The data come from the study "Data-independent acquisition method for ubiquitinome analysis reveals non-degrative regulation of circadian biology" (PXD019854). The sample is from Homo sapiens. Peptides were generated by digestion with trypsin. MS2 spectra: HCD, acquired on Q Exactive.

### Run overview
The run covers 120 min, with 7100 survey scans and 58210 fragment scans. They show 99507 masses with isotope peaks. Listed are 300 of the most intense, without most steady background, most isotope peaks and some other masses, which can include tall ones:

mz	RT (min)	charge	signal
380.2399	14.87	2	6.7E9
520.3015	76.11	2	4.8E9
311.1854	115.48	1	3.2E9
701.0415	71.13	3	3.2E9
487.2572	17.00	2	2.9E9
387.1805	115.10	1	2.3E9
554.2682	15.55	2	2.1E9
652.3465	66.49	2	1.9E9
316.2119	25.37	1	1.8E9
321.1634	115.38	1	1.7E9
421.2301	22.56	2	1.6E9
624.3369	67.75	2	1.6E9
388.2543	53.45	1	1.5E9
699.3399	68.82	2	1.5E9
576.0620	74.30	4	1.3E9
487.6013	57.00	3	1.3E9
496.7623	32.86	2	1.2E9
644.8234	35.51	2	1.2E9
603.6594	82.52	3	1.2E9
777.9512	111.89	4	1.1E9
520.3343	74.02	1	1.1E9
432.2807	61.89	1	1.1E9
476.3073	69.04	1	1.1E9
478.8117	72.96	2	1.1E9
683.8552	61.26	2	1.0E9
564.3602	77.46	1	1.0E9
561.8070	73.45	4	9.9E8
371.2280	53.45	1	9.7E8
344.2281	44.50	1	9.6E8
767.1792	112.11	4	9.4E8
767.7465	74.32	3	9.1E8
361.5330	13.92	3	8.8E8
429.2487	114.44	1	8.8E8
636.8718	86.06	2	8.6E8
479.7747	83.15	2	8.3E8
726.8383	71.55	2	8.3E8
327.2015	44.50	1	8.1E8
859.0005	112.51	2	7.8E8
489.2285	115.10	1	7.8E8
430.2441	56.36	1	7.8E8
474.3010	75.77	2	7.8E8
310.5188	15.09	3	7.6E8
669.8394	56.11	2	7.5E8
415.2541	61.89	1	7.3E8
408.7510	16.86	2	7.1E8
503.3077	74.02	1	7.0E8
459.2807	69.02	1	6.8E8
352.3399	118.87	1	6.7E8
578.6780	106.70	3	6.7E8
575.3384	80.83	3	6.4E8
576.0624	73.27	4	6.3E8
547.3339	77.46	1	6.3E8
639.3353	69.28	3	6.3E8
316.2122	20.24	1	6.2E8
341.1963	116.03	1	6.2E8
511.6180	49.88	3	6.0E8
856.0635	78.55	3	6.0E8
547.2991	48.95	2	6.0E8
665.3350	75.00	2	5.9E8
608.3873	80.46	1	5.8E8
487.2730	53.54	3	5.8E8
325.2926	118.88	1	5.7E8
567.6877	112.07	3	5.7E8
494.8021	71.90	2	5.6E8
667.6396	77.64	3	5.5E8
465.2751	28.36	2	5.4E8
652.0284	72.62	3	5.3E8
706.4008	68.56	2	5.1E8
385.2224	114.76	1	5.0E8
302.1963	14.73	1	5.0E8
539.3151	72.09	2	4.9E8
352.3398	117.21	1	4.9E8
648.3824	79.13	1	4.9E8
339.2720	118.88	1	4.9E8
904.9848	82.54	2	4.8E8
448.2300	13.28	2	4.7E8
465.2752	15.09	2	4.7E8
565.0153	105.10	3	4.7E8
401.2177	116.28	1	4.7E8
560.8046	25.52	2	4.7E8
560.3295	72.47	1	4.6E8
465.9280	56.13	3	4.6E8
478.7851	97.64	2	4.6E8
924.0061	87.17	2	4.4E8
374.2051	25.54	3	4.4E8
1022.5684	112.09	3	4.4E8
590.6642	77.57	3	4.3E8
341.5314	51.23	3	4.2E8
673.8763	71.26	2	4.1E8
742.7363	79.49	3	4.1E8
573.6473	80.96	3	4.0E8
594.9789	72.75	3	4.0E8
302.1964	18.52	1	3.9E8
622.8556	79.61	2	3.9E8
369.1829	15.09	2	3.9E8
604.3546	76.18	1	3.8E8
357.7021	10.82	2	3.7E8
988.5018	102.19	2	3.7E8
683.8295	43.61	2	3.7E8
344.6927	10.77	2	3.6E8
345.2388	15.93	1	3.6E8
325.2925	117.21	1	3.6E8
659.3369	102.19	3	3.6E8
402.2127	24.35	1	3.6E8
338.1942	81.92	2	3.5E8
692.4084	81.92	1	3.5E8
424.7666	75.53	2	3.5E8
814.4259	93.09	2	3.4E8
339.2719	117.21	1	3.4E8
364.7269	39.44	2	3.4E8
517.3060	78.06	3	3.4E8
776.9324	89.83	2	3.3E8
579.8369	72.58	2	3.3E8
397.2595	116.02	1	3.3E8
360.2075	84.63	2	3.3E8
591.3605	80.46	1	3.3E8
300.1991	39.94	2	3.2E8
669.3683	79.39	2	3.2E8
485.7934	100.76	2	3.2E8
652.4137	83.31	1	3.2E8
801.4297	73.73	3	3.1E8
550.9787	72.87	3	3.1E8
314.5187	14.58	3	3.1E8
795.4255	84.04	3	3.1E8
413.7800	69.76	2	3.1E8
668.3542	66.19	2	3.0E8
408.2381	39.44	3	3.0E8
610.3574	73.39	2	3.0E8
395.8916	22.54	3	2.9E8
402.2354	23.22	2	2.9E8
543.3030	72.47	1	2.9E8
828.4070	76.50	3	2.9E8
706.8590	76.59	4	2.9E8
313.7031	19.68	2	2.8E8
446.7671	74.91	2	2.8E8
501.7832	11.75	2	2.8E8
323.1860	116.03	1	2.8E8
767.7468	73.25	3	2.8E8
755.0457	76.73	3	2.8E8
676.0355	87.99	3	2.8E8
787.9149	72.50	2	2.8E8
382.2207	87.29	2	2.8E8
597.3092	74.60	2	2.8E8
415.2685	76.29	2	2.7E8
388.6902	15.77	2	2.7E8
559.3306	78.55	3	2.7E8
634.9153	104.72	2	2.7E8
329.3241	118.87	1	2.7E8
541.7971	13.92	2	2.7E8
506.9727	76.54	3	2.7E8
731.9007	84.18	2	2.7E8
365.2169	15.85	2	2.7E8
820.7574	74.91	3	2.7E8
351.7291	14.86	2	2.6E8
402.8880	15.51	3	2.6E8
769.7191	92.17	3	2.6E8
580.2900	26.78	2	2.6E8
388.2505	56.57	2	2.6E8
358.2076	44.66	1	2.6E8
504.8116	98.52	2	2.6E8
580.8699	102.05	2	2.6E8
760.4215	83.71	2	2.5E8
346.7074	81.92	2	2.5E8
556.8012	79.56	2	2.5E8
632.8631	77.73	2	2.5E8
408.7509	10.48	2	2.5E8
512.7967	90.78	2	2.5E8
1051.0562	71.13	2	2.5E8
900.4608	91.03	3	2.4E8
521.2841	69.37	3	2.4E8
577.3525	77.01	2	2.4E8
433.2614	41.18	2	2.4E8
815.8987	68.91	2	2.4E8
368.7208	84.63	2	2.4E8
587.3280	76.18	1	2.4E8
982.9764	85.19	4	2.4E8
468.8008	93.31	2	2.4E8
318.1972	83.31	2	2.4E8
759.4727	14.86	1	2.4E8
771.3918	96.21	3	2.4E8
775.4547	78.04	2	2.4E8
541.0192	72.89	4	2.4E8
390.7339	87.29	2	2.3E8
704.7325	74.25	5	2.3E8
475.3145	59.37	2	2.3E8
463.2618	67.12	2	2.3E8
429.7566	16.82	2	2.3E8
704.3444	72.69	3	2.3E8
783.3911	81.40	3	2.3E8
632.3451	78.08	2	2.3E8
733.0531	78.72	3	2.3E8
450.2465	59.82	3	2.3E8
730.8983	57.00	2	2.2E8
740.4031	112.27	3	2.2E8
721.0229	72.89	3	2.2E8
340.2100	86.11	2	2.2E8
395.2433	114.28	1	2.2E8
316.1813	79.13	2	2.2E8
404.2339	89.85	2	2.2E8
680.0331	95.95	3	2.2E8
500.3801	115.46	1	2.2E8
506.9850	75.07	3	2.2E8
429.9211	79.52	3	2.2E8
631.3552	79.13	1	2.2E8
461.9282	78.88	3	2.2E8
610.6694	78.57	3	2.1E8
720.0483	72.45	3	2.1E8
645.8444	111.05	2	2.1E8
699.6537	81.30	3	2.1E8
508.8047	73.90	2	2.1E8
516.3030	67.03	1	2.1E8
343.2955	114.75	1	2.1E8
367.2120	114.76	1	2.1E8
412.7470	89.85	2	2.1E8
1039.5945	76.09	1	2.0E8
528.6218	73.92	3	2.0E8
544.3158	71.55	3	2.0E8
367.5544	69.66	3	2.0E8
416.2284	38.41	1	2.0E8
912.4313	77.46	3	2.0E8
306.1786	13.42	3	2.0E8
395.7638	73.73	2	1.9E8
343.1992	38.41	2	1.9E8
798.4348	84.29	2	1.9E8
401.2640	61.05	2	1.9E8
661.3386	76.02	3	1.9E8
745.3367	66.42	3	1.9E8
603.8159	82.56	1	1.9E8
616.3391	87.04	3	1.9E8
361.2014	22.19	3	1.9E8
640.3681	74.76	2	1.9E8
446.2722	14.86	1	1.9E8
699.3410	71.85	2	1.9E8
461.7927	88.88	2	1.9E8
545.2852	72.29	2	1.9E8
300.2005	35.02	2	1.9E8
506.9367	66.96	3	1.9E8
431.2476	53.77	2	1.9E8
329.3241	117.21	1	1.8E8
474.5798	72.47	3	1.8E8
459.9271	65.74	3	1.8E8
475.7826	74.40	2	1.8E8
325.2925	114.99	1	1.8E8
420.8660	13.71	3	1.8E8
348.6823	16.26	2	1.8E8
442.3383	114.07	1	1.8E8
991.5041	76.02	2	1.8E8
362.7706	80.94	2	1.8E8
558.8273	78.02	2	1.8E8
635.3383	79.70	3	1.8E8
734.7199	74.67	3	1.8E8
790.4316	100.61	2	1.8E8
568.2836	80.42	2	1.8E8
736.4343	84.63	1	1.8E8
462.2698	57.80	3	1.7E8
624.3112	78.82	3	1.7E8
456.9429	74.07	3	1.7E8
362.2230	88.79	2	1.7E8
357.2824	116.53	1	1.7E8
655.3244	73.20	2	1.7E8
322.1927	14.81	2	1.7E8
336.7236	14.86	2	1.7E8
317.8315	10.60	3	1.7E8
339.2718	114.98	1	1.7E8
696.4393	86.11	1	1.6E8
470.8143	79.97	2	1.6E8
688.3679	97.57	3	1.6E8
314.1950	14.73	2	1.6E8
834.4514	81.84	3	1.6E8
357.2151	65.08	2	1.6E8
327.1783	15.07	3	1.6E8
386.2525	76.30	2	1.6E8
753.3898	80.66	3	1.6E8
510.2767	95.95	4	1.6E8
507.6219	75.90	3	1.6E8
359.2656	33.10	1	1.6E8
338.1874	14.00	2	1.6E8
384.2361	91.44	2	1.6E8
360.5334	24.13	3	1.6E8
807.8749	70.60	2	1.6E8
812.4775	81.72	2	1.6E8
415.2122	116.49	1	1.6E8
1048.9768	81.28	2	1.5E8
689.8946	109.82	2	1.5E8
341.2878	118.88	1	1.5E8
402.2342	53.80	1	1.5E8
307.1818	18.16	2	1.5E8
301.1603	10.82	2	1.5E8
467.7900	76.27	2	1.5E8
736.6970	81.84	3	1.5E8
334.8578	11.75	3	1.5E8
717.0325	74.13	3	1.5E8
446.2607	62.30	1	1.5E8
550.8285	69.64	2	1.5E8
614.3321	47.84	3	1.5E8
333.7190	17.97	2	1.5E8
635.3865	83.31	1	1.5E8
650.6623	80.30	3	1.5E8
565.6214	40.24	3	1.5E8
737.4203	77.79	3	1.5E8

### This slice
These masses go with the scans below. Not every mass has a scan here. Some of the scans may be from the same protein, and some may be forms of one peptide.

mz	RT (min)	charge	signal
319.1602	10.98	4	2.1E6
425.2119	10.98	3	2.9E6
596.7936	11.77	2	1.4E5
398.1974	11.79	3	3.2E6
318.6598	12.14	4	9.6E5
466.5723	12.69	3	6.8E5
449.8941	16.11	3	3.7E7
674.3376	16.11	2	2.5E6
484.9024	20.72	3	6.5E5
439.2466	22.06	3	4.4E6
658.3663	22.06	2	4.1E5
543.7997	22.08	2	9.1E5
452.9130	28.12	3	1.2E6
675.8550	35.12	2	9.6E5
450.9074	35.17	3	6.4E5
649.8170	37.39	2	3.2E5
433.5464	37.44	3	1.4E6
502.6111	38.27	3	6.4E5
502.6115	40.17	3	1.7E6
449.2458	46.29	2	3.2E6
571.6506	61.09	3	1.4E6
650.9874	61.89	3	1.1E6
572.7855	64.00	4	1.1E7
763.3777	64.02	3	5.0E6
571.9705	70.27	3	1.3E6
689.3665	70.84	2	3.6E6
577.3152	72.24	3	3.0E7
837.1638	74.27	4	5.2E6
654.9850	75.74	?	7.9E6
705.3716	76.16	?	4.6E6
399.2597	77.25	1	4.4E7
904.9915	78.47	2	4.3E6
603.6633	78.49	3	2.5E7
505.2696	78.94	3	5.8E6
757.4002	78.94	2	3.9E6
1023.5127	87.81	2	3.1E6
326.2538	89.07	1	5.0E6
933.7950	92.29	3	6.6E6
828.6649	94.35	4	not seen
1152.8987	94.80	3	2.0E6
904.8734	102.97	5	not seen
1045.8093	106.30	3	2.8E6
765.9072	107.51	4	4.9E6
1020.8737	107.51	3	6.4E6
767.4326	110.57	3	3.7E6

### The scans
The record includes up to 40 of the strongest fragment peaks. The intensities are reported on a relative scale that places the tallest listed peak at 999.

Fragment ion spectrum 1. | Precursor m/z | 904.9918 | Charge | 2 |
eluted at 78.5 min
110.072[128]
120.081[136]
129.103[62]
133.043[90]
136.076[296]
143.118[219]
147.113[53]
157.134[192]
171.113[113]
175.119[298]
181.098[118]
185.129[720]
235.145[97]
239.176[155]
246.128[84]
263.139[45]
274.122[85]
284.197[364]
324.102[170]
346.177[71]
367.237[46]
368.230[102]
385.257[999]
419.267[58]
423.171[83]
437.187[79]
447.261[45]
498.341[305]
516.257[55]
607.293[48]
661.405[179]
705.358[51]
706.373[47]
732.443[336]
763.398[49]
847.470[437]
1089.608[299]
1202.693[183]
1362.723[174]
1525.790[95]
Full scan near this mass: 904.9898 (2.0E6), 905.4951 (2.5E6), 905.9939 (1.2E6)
Best hit: LAVYC[+57.0215]LK[+114.0429]DAYLPLR (confidence 0.99)
Explained peaks:
133.043,C(cam) immonium
136.076,Y immonium
143.118,int(AV-CO)
157.134,a2
171.113,int(AV)
175.119,y1
185.129,b2
235.145,int(VY-CO)
246.128,int(C[+57.0215]L-CO)
263.139,int(VY)
274.122,int(C[+57.0215]L)
284.197,b3
324.102,int(YC[+57.0215])
368.230,y3-NH3
385.257,y3
419.267,a4
423.171,int(VYC[+57.0215])
437.187,int(YC[+57.0215]L)
447.261,b4
498.341,y4
607.293,b5
661.405,y5
732.443,y6
763.398,y11²⁺
847.470,y7
1089.608,y8
1202.693,y9
1362.723,y10
1525.790,y11

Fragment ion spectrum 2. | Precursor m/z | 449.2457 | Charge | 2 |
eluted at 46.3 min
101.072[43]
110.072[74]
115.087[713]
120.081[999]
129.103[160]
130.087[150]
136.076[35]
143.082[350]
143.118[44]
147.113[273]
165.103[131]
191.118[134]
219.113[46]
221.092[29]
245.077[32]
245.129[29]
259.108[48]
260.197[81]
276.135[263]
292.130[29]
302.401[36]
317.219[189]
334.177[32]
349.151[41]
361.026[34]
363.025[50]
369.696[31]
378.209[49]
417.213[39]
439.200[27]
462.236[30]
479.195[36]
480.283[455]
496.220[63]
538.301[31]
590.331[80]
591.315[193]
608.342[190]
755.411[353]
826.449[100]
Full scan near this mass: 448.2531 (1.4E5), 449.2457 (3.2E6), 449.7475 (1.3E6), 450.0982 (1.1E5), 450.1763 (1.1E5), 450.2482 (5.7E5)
Best hit: AAFQYGIK (confidence 0.99)
Explained peaks:
101.072,Q immonium
115.087,a2
120.081,F immonium
129.103,y1-H2O
130.087,y1-NH3
136.076,Y immonium
143.082,b2
147.113,y1
191.118,int(AF-CO)
219.113,int(AF)
221.092,int(YG)
260.197,y2
276.135,int(FQ)
292.130,int(QY)
317.219,y3
334.177,int(YGI)
349.151,int(QYG)
369.696,y6-NH3²⁺
378.209,y6²⁺
439.200,int(FQY)
462.236,int(QYGI)
480.283,y4
496.220,int(FQYG)
591.315,y5-NH3
608.342,y5
755.411,y6
826.449,y7

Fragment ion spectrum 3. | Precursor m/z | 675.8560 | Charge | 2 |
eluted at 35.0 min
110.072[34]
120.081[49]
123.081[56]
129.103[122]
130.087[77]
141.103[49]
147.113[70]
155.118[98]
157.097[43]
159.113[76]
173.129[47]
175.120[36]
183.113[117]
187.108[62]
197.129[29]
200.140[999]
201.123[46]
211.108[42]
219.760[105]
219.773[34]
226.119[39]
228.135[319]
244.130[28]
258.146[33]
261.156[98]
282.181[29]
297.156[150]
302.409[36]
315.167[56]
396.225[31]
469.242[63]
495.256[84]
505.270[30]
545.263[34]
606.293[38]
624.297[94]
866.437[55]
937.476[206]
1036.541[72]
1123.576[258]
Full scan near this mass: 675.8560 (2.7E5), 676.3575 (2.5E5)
Best hit: NISVAK[+114.0429]ESFNK (confidence 0.99)
Explained peaks:
120.081,F immonium
129.103,y1-H2O
130.087,y1-NH3
147.113,y1
159.113,int(SV-CO)
173.129,int(IS-CO)
183.113,int(IS-H2O)
187.108,int(SV)
200.140,a2
201.123,int(IS)
211.108,b2-NH3
228.135,b2
244.130,y2-NH3
258.146,int(SVA)
261.156,y2
297.156,b3-H2O
315.167,b3
396.225,b4-H2O
469.242,y7²⁺
495.256,y4
606.293,y5-H2O
624.297,y5
866.437,y6
937.476,y7
1036.541,y8
1123.576,y9

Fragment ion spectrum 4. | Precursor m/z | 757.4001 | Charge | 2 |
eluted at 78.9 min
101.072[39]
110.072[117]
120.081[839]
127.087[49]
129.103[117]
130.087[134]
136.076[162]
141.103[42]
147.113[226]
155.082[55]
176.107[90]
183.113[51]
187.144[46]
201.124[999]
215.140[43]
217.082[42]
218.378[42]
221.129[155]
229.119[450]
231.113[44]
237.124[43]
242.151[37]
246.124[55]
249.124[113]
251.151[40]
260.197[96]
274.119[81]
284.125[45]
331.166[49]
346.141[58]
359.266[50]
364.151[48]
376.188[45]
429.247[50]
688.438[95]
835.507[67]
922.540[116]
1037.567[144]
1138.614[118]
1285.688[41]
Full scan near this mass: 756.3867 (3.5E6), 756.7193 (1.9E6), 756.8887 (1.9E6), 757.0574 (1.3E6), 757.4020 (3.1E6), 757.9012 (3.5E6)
Best hit: DIFTDSFSK[+114.0429]VIK (confidence 0.99)
Explained peaks:
120.081,F immonium
129.103,y1-H2O
130.087,y1-NH3
147.113,y1
201.124,a2
217.082,int(TD)
221.129,int(FT-CO)
229.119,b2
231.113,int(FT-H2O)
249.124,int(FT)
260.197,y2
346.141,int(FTD-H2O)
359.266,y3
364.151,int(FTD)
376.188,b3
429.247,int(SK[+114.0429]V)
688.438,y5
835.507,y6
922.540,y7
1037.567,y8
1138.614,y9
1285.688,y10

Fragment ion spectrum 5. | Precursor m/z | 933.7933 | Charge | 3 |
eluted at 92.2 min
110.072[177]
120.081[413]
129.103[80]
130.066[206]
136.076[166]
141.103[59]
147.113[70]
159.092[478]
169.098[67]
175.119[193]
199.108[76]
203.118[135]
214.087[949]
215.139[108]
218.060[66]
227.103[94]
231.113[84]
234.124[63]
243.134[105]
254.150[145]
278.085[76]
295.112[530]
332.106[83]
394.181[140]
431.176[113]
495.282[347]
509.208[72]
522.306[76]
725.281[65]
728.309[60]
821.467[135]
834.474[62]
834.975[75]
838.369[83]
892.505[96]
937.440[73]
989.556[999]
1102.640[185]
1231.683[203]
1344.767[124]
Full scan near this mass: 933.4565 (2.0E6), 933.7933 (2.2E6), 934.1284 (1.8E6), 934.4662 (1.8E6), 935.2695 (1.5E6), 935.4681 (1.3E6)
Best hit: FM[+15.9949]VDTDIVGC[+57.0215]NWLELPAGK[+114.0429]YALR at M+1 (confidence 0.85); or FM[+15.9949]VDTDIVGC[+57.0215]N[+0.9840]WLELPAGK[+114.0429]YALR (confidence 0.15)
Explained peaks, taking the likeliest candidate:
120.081,F immonium
136.076,Y immonium
141.103,int(PA-CO)
159.092,W immonium
169.098,int(PA)
175.119,y1
215.139,int(LE-CO)
218.060,int(GC[+57.0215])
231.113,b2-CH4SO
243.134,int(LE)
295.112,b2
332.106,int(GC[+57.0215]N)
394.181,b3
431.176,int(VDTD)
495.282,y8²⁺
509.208,b4
522.306,y4
725.281,b6
821.467,y6
838.369,b7
892.505,y7
937.440,b8
989.556,y8
1102.640,y9
1231.683,y10
1344.767,y11

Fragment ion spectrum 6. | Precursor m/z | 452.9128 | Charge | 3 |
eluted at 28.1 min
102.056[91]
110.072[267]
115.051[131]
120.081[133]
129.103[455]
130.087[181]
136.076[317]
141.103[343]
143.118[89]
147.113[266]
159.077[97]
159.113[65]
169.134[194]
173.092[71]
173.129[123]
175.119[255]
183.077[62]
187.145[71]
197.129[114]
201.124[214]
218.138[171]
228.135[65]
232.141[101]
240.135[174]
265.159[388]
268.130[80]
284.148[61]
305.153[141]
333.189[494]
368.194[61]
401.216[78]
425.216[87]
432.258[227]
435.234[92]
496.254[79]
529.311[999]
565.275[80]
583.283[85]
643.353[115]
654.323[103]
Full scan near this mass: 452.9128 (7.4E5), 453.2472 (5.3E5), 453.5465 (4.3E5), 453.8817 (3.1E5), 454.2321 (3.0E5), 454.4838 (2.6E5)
Best hit: EAK[+114.0429]ASINPVTGR (confidence 0.99)
Explained peaks:
102.056,a1
159.077,int(AS)
169.134,int(PV-CO)
173.092,a2
173.129,int(SI-CO)
175.119,y1
183.077,b2-H2O
197.129,int(PV)
201.124,int(SI)
228.135,int(IN)
232.141,y2
265.159,y5²⁺
333.189,y3
401.216,int(K[+114.0429]AS)
425.216,b3-H2O
432.258,y4
496.254,b4-H2O
529.311,y5
583.283,b5-H2O
643.353,y6

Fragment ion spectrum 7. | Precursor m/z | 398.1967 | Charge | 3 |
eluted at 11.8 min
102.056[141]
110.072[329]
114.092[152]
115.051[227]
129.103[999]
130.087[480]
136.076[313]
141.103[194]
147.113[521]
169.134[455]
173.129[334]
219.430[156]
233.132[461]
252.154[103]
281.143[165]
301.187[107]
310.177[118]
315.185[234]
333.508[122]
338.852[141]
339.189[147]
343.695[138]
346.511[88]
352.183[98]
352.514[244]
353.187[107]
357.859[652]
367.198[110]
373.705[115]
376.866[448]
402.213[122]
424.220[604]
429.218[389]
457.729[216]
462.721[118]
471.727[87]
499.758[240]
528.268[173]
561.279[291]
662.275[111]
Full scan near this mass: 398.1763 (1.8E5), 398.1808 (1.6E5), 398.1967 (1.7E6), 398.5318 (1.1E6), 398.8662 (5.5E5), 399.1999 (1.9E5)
Best hit: M[+15.9949]IEK[+114.0429]HGGYK (confidence 0.99)
Explained peaks:
102.056,E immonium
110.072,H immonium
129.103,y1-H2O
130.087,y1-NH3
136.076,Y immonium
147.113,y1
233.132,a2
281.143,y5²⁺
310.177,y2
367.198,y3
376.866,parent-CH4SO³⁺
402.213,y6²⁺
424.220,y4
457.729,y7-H2O²⁺
561.279,y5

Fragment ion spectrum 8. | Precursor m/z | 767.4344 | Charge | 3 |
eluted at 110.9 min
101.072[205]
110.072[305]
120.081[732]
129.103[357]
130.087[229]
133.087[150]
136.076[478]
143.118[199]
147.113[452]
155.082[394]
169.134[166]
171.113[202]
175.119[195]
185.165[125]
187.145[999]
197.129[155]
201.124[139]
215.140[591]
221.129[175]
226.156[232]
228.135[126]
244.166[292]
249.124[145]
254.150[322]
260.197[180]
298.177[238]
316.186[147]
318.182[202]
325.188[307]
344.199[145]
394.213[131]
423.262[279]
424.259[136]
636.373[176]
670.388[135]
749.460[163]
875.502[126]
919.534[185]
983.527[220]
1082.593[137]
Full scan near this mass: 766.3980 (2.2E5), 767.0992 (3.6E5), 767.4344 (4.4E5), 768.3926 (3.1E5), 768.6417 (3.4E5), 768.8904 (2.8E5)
Best hit: none found

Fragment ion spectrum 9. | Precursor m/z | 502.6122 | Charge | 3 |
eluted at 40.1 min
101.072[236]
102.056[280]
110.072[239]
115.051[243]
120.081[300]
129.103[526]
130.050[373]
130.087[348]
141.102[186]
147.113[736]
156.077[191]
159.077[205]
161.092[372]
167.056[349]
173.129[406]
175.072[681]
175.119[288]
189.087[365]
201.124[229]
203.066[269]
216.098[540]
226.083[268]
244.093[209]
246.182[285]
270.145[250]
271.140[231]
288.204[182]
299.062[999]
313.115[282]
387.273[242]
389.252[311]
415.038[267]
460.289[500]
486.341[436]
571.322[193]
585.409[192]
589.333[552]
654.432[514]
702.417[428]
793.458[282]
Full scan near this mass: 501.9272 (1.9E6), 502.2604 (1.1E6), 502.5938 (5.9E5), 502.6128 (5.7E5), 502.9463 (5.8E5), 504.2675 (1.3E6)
Best hit: TSVSQTSLLEAK[+114.0429]K (confidence 0.99)
Explained peaks:
101.072,Q immonium
102.056,E immonium
129.103,y1-H2O
130.087,y1-NH3
147.113,y1
161.092,a2
189.087,b2
270.145,b3-H2O
389.252,y2
460.289,y3
571.322,y4-H2O
589.333,y4
702.417,y5

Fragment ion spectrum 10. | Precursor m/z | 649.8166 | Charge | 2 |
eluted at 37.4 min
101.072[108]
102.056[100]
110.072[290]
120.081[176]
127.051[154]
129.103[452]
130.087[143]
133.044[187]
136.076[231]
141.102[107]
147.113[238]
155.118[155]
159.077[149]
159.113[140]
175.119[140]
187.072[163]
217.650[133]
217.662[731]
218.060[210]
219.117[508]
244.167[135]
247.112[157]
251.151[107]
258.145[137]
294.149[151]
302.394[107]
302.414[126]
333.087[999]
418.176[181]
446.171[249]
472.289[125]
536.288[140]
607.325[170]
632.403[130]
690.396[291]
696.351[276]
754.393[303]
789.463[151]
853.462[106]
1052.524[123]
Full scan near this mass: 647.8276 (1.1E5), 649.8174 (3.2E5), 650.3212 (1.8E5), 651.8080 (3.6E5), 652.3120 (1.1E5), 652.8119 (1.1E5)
Best hit: C[+57.0215]GDLVFAK[+114.0429]M[+15.9949]K (confidence 0.99)
Explained peaks:
120.081,F immonium
129.103,y1-H2O
130.087,y1-NH3
133.044,a1
147.113,y1
218.060,b2
294.149,y2
333.087,b3
418.176,a4
446.171,b4
472.289,y3-CH4SO
536.288,y3
607.325,y4
690.396,y5-CH4SO
754.393,y5
789.463,y6-CH4SO
853.462,y6

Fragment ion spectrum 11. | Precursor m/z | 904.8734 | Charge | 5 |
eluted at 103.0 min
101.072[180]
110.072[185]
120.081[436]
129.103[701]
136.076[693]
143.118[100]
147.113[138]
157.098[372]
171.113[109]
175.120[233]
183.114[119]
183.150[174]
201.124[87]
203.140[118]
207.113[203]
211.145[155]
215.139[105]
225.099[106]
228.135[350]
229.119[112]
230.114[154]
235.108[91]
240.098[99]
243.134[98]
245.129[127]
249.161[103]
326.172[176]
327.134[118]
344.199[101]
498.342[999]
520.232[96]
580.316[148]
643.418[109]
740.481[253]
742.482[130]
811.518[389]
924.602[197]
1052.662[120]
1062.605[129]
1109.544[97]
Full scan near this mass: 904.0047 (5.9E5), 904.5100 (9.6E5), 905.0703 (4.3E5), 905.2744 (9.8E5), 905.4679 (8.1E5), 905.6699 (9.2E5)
Best hit: GVAAYM[+15.9949]K[+114.0429]SEDPLFVLEHSLPIDTQYYLEQQLAK[+114.0429]PLLR (confidence 0.35)
Explained peaks:
101.072,Q immonium
110.072,H immonium
120.081,F immonium
129.103,a2
136.076,Y immonium
143.118,int(VA-CO)
157.098,b2
171.113,int(VA)
175.120,y1
183.114,int(SL-H2O)
183.150,int(PL-CO)
201.124,int(SL)
207.113,int(AY-CO)
211.145,int(PL)
215.139,int(LE-CO)
225.099,int(HS)
228.135,b3
229.119,int(ID)
230.114,int(TQ)
235.108,int(AY)
243.134,int(LE)
326.172,int(DPL)
327.134,int(YY)
498.342,y4
740.481,y5
811.518,y6
924.602,y7
1052.662,y8
1109.544,b19²⁺

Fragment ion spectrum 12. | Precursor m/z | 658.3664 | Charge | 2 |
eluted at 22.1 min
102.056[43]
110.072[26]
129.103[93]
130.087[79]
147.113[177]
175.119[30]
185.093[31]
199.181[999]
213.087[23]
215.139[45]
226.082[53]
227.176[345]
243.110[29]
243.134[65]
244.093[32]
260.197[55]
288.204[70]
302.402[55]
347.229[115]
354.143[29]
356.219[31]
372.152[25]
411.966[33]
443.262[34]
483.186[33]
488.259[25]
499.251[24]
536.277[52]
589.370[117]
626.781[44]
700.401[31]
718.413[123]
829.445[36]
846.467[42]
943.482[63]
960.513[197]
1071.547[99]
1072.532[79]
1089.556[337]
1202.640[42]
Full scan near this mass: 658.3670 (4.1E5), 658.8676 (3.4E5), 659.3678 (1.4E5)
Best hit: IIENQEK[+114.0429]SLK (confidence 0.99)
Explained peaks:
102.056,E immonium
129.103,y1-H2O
130.087,y1-NH3
147.113,y1
199.181,a2
215.139,int(IE-CO)
226.082,int(EN-H2O)
227.176,b2
243.110,int(NQ)
243.134,int(IE)
244.093,int(EN)
260.197,y2
347.229,y3
354.143,int(ENQ-H2O)
356.219,b3
372.152,int(ENQ)
443.262,int(K[+114.0429]SL)
536.277,y8-H2O²⁺
589.370,y4
700.401,y5-H2O
718.413,y5
829.445,y6-NH3
846.467,y6
943.482,y7-NH3
960.513,y7
1071.547,y8-H2O
1072.532,y8-NH3
1089.556,y8
1202.640,y9

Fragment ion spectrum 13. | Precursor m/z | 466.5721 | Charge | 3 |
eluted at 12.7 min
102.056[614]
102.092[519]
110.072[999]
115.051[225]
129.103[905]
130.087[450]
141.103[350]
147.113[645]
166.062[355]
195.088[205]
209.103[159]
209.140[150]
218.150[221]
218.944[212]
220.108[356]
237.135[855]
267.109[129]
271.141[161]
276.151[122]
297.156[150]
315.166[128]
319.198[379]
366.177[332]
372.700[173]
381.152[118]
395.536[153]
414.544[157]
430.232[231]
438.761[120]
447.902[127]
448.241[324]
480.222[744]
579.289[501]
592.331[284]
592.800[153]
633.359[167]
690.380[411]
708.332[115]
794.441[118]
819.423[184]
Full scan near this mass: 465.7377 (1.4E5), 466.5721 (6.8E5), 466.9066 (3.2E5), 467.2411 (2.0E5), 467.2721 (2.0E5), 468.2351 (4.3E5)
Best hit: VHENVEK[+114.0429]ETAK (confidence 0.99)
Explained peaks:
102.056,E immonium
110.072,H immonium
129.103,y1-H2O
130.087,y1-NH3
147.113,y1
209.140,a2
218.150,y2
237.135,b2
267.109,int(HE)
319.198,y3
366.177,b3
381.152,int(HEN)
430.232,y4-H2O
448.241,y4
480.222,b4
579.289,b5
690.380,y5
708.332,b6
819.423,y6

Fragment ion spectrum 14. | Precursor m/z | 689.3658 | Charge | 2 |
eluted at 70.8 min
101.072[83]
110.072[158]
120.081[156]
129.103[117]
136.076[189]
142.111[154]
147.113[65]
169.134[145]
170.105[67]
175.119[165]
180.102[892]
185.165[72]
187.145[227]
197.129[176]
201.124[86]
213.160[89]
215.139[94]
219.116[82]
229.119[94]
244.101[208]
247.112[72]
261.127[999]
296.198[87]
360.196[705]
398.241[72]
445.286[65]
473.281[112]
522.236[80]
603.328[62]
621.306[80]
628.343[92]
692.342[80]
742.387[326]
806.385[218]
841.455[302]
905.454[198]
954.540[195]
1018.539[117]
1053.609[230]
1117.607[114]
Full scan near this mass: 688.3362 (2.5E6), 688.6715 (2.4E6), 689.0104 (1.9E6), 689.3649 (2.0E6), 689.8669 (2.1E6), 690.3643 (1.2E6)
Best hit: LM[+15.9949]VLVNAVEM[+15.9949]AR (confidence 0.99)
Explained peaks:
175.119,y1
197.129,b2-CH4SO
261.127,b2
296.198,b3-CH4SO
360.196,b3
398.241,int(LVNA)
445.286,a4
473.281,b4
522.236,y4
621.306,y5
628.343,y6-CH4SO
692.342,y6
742.387,y7-CH4SO
806.385,y7
841.455,y8-CH4SO
905.454,y8
954.540,y9-CH4SO
1018.539,y9
1053.609,y10-CH4SO
1117.607,y10

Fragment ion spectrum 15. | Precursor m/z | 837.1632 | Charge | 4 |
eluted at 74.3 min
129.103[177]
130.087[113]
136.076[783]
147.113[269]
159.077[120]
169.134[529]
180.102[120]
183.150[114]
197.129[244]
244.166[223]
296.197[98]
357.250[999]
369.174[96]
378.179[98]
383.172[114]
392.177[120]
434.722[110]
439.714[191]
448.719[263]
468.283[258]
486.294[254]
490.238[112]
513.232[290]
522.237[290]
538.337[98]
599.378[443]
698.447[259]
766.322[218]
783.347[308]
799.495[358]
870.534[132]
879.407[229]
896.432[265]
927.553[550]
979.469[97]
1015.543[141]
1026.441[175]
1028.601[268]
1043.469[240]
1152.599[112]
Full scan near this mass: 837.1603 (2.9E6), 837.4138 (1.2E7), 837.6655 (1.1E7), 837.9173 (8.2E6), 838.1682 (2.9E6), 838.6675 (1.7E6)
Best hit: QAM[+15.9949]HEGLLM[+15.9949]PVVK[+114.0429]SEGGEDYTGATVIEPLK (confidence 0.90)
Explained peaks:
129.103,y1-H2O
130.087,y1-NH3
136.076,Y immonium
147.113,y1
159.077,int(TG)
169.134,int(PV-CO)
197.129,int(PV)
296.197,int(PVV)
357.250,y3
383.172,b7-H2O²⁺
392.177,b7²⁺
439.714,b8-H2O²⁺
448.719,b8²⁺
468.283,y4-H2O
486.294,y4
513.232,b9-H2O²⁺
522.237,b9²⁺
538.337,int(PVVK[+114.0429])
599.378,y5
698.447,y6
766.322,b7-NH3
783.347,b7
799.495,y7
870.534,y8
879.407,b8-NH3
896.432,b8
927.553,y9
979.469,b9-CH4SO
1026.441,b9-NH3
1028.601,y10
1043.469,b9

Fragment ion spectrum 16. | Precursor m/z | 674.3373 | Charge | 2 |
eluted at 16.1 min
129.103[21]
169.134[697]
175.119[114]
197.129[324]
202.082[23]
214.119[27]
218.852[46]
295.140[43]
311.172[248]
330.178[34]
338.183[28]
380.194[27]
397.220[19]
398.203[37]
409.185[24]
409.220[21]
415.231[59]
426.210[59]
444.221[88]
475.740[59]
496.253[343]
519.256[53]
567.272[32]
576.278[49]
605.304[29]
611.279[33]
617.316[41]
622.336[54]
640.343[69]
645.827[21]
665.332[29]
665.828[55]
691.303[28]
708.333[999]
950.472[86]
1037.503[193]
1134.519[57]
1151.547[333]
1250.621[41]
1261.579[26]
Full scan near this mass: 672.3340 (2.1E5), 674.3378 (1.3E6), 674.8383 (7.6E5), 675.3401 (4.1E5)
Best hit: PVNSK[+114.0429]PDSAYR (confidence 0.99)
Explained peaks:
169.134,a2
175.119,y1
197.129,b2
202.082,int(NS)
214.119,int(VN)
311.172,b3
330.178,int(SK[+114.0429])
338.183,y2
380.194,b4-H2O
398.203,b4
409.220,y3
426.210,int(NSK[+114.0429]-H2O)
444.221,int(NSK[+114.0429])
475.740,y7²⁺
496.253,y4
519.256,y8²⁺
567.272,y9-H2O²⁺
576.278,y9²⁺
611.279,y5
622.336,b5-H2O
640.343,b5
665.332,parent-H2O²⁺
665.828,parent-NH3²⁺
691.303,y6-NH3
708.333,y6
950.472,y7
1037.503,y8
1134.519,y9-NH3
1151.547,y9
1250.621,y10

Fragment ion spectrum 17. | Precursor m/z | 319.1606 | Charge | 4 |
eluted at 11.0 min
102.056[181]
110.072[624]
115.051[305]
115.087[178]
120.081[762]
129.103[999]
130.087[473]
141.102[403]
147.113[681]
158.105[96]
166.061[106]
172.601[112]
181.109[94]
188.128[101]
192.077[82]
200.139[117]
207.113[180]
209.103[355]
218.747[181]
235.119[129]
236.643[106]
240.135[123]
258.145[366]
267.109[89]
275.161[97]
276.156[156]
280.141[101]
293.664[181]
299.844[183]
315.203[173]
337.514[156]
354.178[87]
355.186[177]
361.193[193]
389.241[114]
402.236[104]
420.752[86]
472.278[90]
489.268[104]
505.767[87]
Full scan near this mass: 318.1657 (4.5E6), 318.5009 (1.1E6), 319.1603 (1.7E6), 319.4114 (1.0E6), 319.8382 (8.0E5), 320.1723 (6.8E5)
Best hit: AAHESK[+114.0429]M[+15.9949]IEK (confidence 0.90)
Explained peaks:
102.056,E immonium
110.072,H immonium
115.087,a2
129.103,y1-H2O
130.087,y1-NH3
147.113,y1
258.145,y2-H2O
276.156,y2
280.141,b3
389.241,y3
472.278,y4-CH4SO

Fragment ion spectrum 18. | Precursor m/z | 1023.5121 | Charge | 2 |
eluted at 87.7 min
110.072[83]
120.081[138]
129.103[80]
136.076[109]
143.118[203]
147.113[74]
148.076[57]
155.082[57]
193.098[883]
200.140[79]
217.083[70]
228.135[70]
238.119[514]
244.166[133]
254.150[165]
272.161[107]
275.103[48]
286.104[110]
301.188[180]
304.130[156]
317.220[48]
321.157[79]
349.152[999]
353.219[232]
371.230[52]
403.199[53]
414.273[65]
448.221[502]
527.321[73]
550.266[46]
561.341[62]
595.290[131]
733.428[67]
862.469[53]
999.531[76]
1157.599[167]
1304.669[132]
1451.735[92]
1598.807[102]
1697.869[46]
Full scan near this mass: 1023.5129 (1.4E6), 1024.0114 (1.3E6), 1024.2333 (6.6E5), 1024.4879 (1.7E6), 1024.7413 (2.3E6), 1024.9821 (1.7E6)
Best hit: [+57.0215]-YQVFFFGTHETAFLGPK (confidence 0.75)
Explained peaks:
110.072,H immonium
120.081,F immonium
129.103,y1-H2O
136.076,Y immonium
147.113,y1
155.082,int(GP)
193.098,a1
200.140,int(QV-CO)
228.135,int(QV)
244.166,y2
301.188,y3
321.157,a2
349.152,b2
414.273,y4
448.221,b3
561.341,y5
595.290,b4
733.428,y7
862.469,y8
999.531,y9
1157.599,y11
1304.669,y12
1451.735,y13
1598.807,y14
1697.869,y15

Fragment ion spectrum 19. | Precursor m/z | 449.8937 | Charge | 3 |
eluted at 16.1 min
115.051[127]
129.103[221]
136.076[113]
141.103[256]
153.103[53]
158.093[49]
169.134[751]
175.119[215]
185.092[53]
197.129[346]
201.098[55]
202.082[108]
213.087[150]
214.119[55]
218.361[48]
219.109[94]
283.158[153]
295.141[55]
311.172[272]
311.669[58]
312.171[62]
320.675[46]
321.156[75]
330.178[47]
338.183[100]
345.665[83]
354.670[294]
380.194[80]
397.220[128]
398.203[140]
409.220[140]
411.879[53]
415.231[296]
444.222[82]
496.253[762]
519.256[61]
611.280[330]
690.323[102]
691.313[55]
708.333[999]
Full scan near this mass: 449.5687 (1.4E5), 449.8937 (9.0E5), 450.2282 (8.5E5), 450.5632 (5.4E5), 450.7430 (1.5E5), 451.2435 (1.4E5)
The same neutral mass as scan 16, in a different charge state and at about the same time. Recurring here: that scan's b4, y1, y2, y3, y4, y5, y6 and y8²⁺.
Best hit: PVNSK[+114.0429]PDSAYR (confidence 0.99)
Explained peaks:
136.076,Y immonium
158.093,y1-NH3
169.134,a2
175.119,y1
185.092,int(PD-CO)
197.129,b2
202.082,int(NS)
213.087,int(PD)
214.119,int(VN)
311.172,b3
311.669,b5-H2O²⁺
320.675,b5²⁺
321.156,y2-NH3
330.178,int(SK[+114.0429])
338.183,y2
345.665,y6-H2O²⁺
354.670,y6²⁺
380.194,b4-H2O
398.203,b4
409.220,y3
444.222,parent-NH3³⁺
496.253,y4
519.256,y8²⁺
611.280,y5
690.323,y6-H2O
708.333,y6

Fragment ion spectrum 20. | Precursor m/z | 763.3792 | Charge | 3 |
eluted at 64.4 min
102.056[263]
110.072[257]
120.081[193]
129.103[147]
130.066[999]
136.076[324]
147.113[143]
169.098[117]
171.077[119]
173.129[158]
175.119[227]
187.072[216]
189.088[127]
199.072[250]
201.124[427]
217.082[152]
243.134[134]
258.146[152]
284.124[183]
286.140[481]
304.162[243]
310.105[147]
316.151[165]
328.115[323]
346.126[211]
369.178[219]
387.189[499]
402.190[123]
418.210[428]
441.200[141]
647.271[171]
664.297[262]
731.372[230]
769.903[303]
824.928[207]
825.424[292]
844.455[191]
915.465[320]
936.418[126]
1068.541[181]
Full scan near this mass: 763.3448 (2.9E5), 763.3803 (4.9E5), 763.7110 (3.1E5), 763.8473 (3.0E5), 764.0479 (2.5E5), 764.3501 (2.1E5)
Best hit: ESELYQK[+114.0429]EVSHLNALEER (confidence 0.99)
Explained peaks:
102.056,a1
110.072,H immonium
136.076,Y immonium
175.119,y1
189.088,a2
199.072,b2-H2O
217.082,b2
243.134,int(EL)
304.162,y2
316.151,int(EVS)
328.115,b3-H2O
346.126,b3
441.200,b4-H2O
731.372,y6
769.903,y12²⁺
824.928,y13-H2O²⁺
825.424,y13-NH3²⁺
844.455,y7
915.465,y14²⁺
1068.541,y9

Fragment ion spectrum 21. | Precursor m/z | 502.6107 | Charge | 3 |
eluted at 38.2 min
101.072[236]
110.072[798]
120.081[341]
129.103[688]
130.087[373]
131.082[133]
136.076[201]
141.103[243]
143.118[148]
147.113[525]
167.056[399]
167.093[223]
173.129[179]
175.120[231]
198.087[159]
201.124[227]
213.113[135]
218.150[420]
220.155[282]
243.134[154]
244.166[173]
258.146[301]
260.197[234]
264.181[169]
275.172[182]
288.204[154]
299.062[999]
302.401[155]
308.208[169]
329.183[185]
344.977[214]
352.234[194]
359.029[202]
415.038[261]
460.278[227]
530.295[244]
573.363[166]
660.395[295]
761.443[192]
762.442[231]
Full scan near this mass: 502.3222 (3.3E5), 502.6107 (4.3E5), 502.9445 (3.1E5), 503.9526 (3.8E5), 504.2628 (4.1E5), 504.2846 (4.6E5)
Best hit: K[+114.0429]TSVSQTSLLEAK (confidence 0.99)
Explained peaks:
101.072,Q immonium
129.103,y1-H2O
130.087,y1-NH3
147.113,y1
201.124,y2-NH3
218.150,y2
329.183,y3-H2O
460.278,y4
530.295,b4
573.363,y5
660.395,y6
761.443,y7

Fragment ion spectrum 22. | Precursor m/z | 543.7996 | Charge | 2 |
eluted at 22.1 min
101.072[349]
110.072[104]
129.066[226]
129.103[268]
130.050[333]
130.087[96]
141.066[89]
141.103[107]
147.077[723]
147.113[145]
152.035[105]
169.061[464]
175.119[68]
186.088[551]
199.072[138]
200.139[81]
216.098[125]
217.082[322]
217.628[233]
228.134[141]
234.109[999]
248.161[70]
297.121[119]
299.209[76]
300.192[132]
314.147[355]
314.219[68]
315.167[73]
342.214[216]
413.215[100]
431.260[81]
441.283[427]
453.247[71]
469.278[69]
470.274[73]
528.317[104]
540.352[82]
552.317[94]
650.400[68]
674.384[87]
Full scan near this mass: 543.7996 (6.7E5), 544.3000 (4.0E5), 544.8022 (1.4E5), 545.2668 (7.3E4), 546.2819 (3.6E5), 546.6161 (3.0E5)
Best hit: GQQVK[+114.0429]VVSQ (confidence 0.99)
Explained peaks:
101.072,Q immonium
129.066,y1-H2O
130.050,y1-NH3
147.077,y1
169.061,b2-NH3
186.088,b2
200.139,int(QV-CO)
216.098,y2-H2O
217.082,y2-NH3
228.134,int(QV)
234.109,y2
297.121,b3-NH3
314.147,b3
314.219,int(VK[+114.0429]-CO)
315.167,y3-H2O
342.214,int(VK[+114.0429])
413.215,b4
441.283,int(VK[+114.0429]V)
470.274,int(QVK[+114.0429])
528.317,int(K[+114.0429]VVS)
540.352,int(VK[+114.0429]VV)
674.384,y5

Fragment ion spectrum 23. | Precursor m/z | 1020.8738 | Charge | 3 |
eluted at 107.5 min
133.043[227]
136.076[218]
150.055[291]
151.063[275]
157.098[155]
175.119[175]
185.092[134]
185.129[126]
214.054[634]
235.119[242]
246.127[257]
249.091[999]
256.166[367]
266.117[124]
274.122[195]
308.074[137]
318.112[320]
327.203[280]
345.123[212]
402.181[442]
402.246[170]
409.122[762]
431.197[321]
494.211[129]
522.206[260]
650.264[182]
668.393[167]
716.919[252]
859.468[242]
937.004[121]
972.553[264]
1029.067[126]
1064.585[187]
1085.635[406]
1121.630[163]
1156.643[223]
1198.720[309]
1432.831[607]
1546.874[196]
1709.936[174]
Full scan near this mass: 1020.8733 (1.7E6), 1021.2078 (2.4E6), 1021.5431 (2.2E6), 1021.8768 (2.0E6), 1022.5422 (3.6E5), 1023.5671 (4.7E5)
Best hit: TM[+15.9949]C[+57.0215]LQVAIAALYYNPHLLLNTLENLR (confidence 0.99)
Explained peaks:
133.043,C(cam) immonium
136.076,Y immonium
175.119,y1
185.092,b2-CH4SO
185.129,int(AI)
235.119,int(PH)
246.127,int(C[+57.0215]L-CO)
249.091,b2
256.166,int(AIA)
274.122,int(C[+57.0215]L)
308.074,int(M[+15.9949]C[+57.0215])
327.203,int(AIAA)
345.123,b3-CH4SO
402.181,int(C[+57.0215]LQ)
402.246,y3
409.122,b3
494.211,a4
522.206,b4
650.264,b5
668.393,y11²⁺
716.919,y12²⁺
859.468,y7
937.004,y15²⁺
972.553,y8
1029.067,y17²⁺
1064.585,y18²⁺
1085.635,y9
1156.643,y20²⁺
1198.720,y10
1432.831,y12
1546.874,y13
1709.936,y14

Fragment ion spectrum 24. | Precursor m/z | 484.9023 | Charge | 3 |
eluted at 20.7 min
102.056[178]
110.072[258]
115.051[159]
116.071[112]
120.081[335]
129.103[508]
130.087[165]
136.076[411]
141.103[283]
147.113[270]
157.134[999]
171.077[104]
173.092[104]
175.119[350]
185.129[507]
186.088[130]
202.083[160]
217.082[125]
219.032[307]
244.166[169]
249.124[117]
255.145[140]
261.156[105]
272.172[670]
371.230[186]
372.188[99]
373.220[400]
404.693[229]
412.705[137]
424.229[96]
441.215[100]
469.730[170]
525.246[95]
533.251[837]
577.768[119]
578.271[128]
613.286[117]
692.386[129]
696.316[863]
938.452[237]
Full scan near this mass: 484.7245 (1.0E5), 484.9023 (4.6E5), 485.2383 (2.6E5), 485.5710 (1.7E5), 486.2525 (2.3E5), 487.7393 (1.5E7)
Best hit: LANSEK[+114.0429]YC[+57.0215]TPR (confidence 0.99)
Explained peaks:
102.056,E immonium
136.076,Y immonium
157.134,a2
175.119,y1
185.129,b2
186.088,int(AN)
202.083,int(NS)
217.082,int(SE)
255.145,y2-NH3
272.172,y2
372.188,int(EK[+114.0429])
373.220,y3
469.730,y6²⁺
525.246,y7-H2O²⁺
533.251,y4
577.768,y8²⁺
578.271,y8²⁺+i
696.316,y5
938.452,y6

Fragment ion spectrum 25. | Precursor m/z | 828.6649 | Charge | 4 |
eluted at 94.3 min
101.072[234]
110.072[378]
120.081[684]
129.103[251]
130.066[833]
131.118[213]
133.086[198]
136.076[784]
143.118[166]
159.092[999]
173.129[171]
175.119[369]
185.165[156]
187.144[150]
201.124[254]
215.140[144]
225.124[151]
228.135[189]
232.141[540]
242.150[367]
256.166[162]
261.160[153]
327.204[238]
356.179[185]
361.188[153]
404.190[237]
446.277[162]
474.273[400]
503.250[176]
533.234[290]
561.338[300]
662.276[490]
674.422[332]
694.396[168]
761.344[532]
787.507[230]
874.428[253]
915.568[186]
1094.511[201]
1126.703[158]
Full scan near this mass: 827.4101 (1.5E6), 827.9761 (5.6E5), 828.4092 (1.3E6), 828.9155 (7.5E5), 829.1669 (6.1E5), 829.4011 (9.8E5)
Best hit: VGAGLGGLLTDK[+114.0429]VSPTGGGPWDWTLVEEGDGR at M+1 (confidence 0.90)
Explained peaks:
129.103,a2
159.092,W immonium
175.119,y1
228.135,b3
232.141,y2
242.150,int(AGL)
404.190,y4
533.234,y5
662.276,y6
761.344,y7
874.428,y8

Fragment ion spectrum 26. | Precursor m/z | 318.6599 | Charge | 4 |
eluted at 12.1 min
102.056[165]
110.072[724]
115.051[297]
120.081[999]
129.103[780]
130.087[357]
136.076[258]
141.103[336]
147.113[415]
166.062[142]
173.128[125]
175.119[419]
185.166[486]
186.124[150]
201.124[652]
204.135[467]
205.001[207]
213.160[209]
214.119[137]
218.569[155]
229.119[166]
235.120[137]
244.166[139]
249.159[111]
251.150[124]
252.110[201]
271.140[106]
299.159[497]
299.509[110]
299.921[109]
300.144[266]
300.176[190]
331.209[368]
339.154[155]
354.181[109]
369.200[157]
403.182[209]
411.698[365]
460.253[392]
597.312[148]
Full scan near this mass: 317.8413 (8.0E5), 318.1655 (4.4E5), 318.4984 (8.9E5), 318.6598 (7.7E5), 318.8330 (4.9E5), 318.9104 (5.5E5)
Best hit: VNSC[+57.0215]K[+114.0429]DHIGK (confidence 0.55)
Explained peaks:
110.072,H immonium
129.103,y1-H2O
130.087,y1-NH3
147.113,y1
186.124,a2
204.135,y2
214.119,b2

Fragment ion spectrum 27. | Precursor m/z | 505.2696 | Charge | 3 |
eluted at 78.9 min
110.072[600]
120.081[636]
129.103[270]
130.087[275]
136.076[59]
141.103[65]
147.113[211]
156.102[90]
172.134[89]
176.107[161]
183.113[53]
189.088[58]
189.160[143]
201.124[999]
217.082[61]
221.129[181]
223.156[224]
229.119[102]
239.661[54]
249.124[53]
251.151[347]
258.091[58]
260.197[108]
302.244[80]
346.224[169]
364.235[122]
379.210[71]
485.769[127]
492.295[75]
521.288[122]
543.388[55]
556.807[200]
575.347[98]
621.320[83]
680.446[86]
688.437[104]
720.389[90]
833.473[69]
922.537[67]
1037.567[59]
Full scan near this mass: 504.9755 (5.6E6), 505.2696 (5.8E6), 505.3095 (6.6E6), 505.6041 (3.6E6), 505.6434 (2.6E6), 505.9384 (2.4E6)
Same neutral mass as scan 4, in a different charge state and at about the same time. The peaks in common include scan 4's b2, y1, y2, y5, y7 and y8.
Best hit: DIFTDSFSK[+114.0429]VIK (confidence 0.99)
Explained peaks:
120.081,F immonium
129.103,y1-H2O
130.087,y1-NH3
147.113,y1
201.124,a2
229.119,b2
260.197,y2
688.437,y5
922.537,y7
1037.567,y8

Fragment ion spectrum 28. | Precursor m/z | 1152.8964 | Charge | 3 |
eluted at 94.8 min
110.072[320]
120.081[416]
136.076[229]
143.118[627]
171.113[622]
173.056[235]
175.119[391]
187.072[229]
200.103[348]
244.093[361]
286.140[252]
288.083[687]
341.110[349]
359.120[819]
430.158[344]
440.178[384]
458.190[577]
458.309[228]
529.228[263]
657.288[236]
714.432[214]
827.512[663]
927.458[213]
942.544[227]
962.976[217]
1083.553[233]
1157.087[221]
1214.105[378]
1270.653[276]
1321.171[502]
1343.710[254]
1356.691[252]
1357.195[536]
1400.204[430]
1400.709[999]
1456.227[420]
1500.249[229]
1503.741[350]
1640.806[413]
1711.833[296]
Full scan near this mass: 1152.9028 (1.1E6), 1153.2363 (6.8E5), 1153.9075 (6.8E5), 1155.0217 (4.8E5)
Best hit: VADGDAQSATLNFLQAAAAHC[+57.0215]TNWDLQQGLLR at M+1 (confidence 0.95); or VADGDAQ[+0.9840]SATLNFLQAAAAHC[+57.0215]TNWDLQQGLLR (confidence 0.05)
Explained peaks, taking the likeliest candidate:
110.072,H immonium
120.081,F immonium
143.118,a2
171.113,b2
173.056,int(DG)
175.119,y1
187.072,int(AD)
200.103,int(AQ)
244.093,int(ADG)
286.140,b3
288.083,int(DGD)
359.120,int(ADGD)
440.178,b5-H2O
458.190,b5
458.309,y4
529.228,b6
657.288,b7
714.432,y6
827.512,y7
927.458,y16²⁺
942.544,y8
962.976,y17²⁺
1083.553,y19²⁺
1157.087,y20²⁺
1214.105,y21²⁺
1270.653,y22²⁺
1321.171,y23²⁺
1343.710,y11
1356.691,y24²⁺
1357.195,y24²⁺+i
1400.204,y25²⁺
1400.709,y25²⁺+i
1503.741,y12
1640.806,y13
1711.833,y14

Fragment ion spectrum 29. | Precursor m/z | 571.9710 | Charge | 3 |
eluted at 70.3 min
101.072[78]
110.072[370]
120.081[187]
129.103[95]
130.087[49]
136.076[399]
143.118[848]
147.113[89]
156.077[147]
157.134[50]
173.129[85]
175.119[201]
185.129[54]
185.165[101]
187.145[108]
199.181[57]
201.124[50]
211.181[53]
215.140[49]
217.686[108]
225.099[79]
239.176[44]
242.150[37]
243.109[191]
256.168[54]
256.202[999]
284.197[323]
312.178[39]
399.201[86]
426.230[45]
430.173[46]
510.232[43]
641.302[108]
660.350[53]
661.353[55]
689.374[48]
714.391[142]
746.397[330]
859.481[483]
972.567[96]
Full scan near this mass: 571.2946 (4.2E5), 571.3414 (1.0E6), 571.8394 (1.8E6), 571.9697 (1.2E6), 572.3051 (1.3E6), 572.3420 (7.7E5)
Best hit: VLQQTLNYINQGVSH (confidence 0.80)
Explained peaks:
101.072,Q immonium
110.072,H immonium
136.076,Y immonium
156.077,y1
185.165,a2
225.099,y2-H2O
243.109,y2
399.201,y4
510.232,y5-NH3
641.302,y6

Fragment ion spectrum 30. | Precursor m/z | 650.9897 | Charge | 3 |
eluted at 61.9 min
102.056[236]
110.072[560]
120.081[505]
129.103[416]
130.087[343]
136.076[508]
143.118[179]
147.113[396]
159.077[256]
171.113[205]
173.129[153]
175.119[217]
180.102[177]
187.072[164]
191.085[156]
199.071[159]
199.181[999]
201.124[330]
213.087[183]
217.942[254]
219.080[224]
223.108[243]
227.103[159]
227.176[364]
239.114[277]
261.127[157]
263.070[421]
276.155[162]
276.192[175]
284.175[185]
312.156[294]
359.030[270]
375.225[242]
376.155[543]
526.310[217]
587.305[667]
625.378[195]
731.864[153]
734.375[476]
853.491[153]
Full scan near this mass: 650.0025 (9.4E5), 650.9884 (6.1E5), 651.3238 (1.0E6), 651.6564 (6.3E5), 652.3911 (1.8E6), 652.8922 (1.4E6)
Best hit: M[+15.9949]DILSYEETDIVK[+114.0429]HK (confidence 0.99)
Explained peaks:
102.056,E immonium
110.072,H immonium
129.103,y1-H2O
130.087,y1-NH3
136.076,Y immonium
147.113,y1
199.071,b2-CH4SO
263.070,b2
284.175,y2
312.156,b3-CH4SO
376.155,b3
526.310,y3
625.378,y4
731.864,y11²⁺
853.491,y6

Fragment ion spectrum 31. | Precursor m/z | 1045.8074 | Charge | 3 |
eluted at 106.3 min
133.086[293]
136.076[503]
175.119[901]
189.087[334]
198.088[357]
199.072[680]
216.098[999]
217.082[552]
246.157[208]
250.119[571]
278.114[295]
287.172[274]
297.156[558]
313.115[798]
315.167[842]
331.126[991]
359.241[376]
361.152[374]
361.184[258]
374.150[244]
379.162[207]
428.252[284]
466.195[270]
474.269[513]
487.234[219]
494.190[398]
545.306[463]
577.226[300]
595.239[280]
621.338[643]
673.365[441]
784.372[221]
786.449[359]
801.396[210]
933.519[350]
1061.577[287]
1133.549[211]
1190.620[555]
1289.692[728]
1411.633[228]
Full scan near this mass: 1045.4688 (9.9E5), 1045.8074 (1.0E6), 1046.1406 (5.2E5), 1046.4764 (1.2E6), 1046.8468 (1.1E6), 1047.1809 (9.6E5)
Best hit: no confident match
A peptide near this m/z would explain some peaks: NTVLC[+57.0215]NVVEQFLQADLAR (2+, m/z 1045.54): y1 175.119, b2 216.098, y2 246.157, b3 315.167, y3 359.241, b4 428.252, y4 474.269, y5 545.306, y6 673.365, y7 786.449, b7 801.396, y8 933.519, y9 1061.577, y10 1190.620, y11 1289.692

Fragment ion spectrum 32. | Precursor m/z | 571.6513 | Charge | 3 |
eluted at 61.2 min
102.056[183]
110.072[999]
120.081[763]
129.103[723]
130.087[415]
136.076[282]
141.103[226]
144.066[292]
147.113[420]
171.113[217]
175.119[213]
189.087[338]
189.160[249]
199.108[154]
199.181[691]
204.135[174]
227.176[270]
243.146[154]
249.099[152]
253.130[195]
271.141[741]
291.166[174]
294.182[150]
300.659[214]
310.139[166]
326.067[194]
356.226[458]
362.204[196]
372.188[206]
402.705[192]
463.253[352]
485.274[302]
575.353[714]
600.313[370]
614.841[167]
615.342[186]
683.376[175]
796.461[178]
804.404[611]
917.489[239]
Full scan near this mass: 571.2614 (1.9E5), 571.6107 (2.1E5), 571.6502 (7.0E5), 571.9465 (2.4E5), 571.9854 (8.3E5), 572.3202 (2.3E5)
Best hit: IK[+114.0429]EPTLLGFHTASGK (confidence 0.99)
Explained peaks:
102.056,E immonium
110.072,H immonium
120.081,F immonium
129.103,y1-H2O
130.087,y1-NH3
147.113,y1
171.113,int(LG)
199.108,int(PT)
199.181,int(LL-CO)
204.135,y2
227.176,int(LL)
291.166,y3
300.659,y6²⁺
362.204,y4
372.188,int(K[+114.0429]E)
402.705,y8²⁺
463.253,y5
485.274,b3
600.313,y6
614.841,y12²⁺
615.342,y12²⁺+i
683.376,b5
796.461,b6
804.404,y8
917.489,y9

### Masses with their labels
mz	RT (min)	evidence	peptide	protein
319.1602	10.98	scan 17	AAHESK[+114.0429]M[+15.9949]IEK	IPO7
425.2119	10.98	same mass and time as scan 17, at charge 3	AAHESK[+114.0429]M[+15.9949]IEK	IPO7
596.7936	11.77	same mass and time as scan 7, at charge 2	M[+15.9949]IEK[+114.0429]HGGYK	IPO7
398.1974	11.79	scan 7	M[+15.9949]IEK[+114.0429]HGGYK	IPO7
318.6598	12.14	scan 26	VNSC[+57.0215]K[+114.0429]DHIGK (uncertain)	BRCA2, if the peptide is right
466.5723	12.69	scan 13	VHENVEK[+114.0429]ETAK	BRCA2
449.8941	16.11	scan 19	PVNSK[+114.0429]PDSAYR	ACSL3
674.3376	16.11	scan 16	PVNSK[+114.0429]PDSAYR	ACSL3
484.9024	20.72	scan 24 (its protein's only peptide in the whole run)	LANSEK[+114.0429]YC[+57.0215]TPR	KDM4B (rests on one peptide)
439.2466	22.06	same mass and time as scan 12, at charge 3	IIENQEK[+114.0429]SLK	BRCA2
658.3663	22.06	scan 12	IIENQEK[+114.0429]SLK	BRCA2
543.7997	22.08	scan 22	GQQVK[+114.0429]VVSQ	POLD1
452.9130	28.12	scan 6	EAK[+114.0429]ASINPVTGR	RIC8A
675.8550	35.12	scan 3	NISVAK[+114.0429]ESFNK	BRCA2
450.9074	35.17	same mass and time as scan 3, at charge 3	NISVAK[+114.0429]ESFNK	BRCA2
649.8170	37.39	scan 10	C[+57.0215]GDLVFAK[+114.0429]M[+15.9949]K	HDGF
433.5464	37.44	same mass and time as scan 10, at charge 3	C[+57.0215]GDLVFAK[+114.0429]M[+15.9949]K	HDGF
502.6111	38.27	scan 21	K[+114.0429]TSVSQTSLLEAK	BRCA2
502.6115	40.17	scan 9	TSVSQTSLLEAK[+114.0429]K	BRCA2
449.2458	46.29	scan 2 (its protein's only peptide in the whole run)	AAFQYGIK	IK (rests on one peptide)
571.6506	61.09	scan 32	IK[+114.0429]EPTLLGFHTASGK	BRCA2
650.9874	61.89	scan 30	M[+15.9949]DILSYEETDIVK[+114.0429]HK	BRCA2
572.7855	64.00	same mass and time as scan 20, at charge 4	ESELYQK[+114.0429]EVSHLNALEER	POLD1
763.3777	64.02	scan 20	ESELYQK[+114.0429]EVSHLNALEER	POLD1
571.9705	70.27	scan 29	VLQQTLNYINQGVSH (uncertain)	IPO7, if the peptide is right
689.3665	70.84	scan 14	LM[+15.9949]VLVNAVEM[+15.9949]AR	POLD1
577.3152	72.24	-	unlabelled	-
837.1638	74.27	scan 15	QAM[+15.9949]HEGLLM[+15.9949]PVVK[+114.0429]SEGGEDYTGATVIEPLK	POLD1
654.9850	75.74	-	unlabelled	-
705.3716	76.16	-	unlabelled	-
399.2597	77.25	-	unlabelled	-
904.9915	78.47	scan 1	LAVYC[+57.0215]LK[+114.0429]DAYLPLR	POLD1
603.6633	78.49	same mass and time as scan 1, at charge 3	LAVYC[+57.0215]LK[+114.0429]DAYLPLR	POLD1
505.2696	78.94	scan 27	DIFTDSFSK[+114.0429]VIK	BRCA2
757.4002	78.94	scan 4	DIFTDSFSK[+114.0429]VIK	BRCA2
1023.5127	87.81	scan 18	[+57.0215]-YQVFFFGTHETAFLGPK (uncertain)	HDGF, if the peptide is right
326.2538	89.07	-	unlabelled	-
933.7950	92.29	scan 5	FM[+15.9949]VDTDIVGC[+57.0215]NWLELPAGK[+114.0429]YALR at M+1	POLD1
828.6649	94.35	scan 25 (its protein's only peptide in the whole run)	VGAGLGGLLTDK[+114.0429]VSPTGGGPWDWTLVEEGDGR at M+1	AP5B1 (rests on one peptide)
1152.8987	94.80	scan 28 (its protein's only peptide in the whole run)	VADGDAQSATLNFLQAAAAHC[+57.0215]TNWDLQQGLLR at M+1	AP5B1 (rests on one peptide)
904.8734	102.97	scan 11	GVAAYM[+15.9949]K[+114.0429]SEDPLFVLEHSLPIDTQYYLEQQLAK[+114.0429]PLLR (only a guess)	POLD1, if the peptide is right
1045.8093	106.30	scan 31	unlabelled	-
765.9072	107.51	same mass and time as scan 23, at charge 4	TM[+15.9949]C[+57.0215]LQVAIAALYYNPHLLLNTLENLR	IPO7
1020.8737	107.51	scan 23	TM[+15.9949]C[+57.0215]LQVAIAALYYNPHLLLNTLENLR	IPO7
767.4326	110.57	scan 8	unlabelled	-

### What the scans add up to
- Scans 1, 5, 14, 15, 20 and 22: 6 peptides of DNA polymerase delta catalytic subunit (POLD1, P28340). These scans cover residues 254-276, 508-521, 526-537, 550-558, 562-591 and 1033-1050 of its 1107 residues. Scan 11 may belong here too.
- Scans 3, 4, 9, 12, 13, 21, 27, 30 and 32: 8 peptides of Breast cancer type 2 susceptibility protein (BRCA2, P51587). These scans cover residues 1435-1445, 1475-1489, 1516-1530, 1639-1649, 1678-1691, 1864-1875 and 2296-2305 of its 3418 residues. Scan 26 may belong here too.
- Scans 7, 17 and 23: 3 peptides of Importin-7 (IPO7, O95373). These scans cover residues 780-805 and 1004-1018 of its 1038 residues. Scan 29 may belong here too.
- Scans 25 and 28: 2 peptides of AP-5 complex subunit beta-1 (AP5B1, Q2VPB7). These scans cover residues 203-234 and 547-578 of its 878 residues.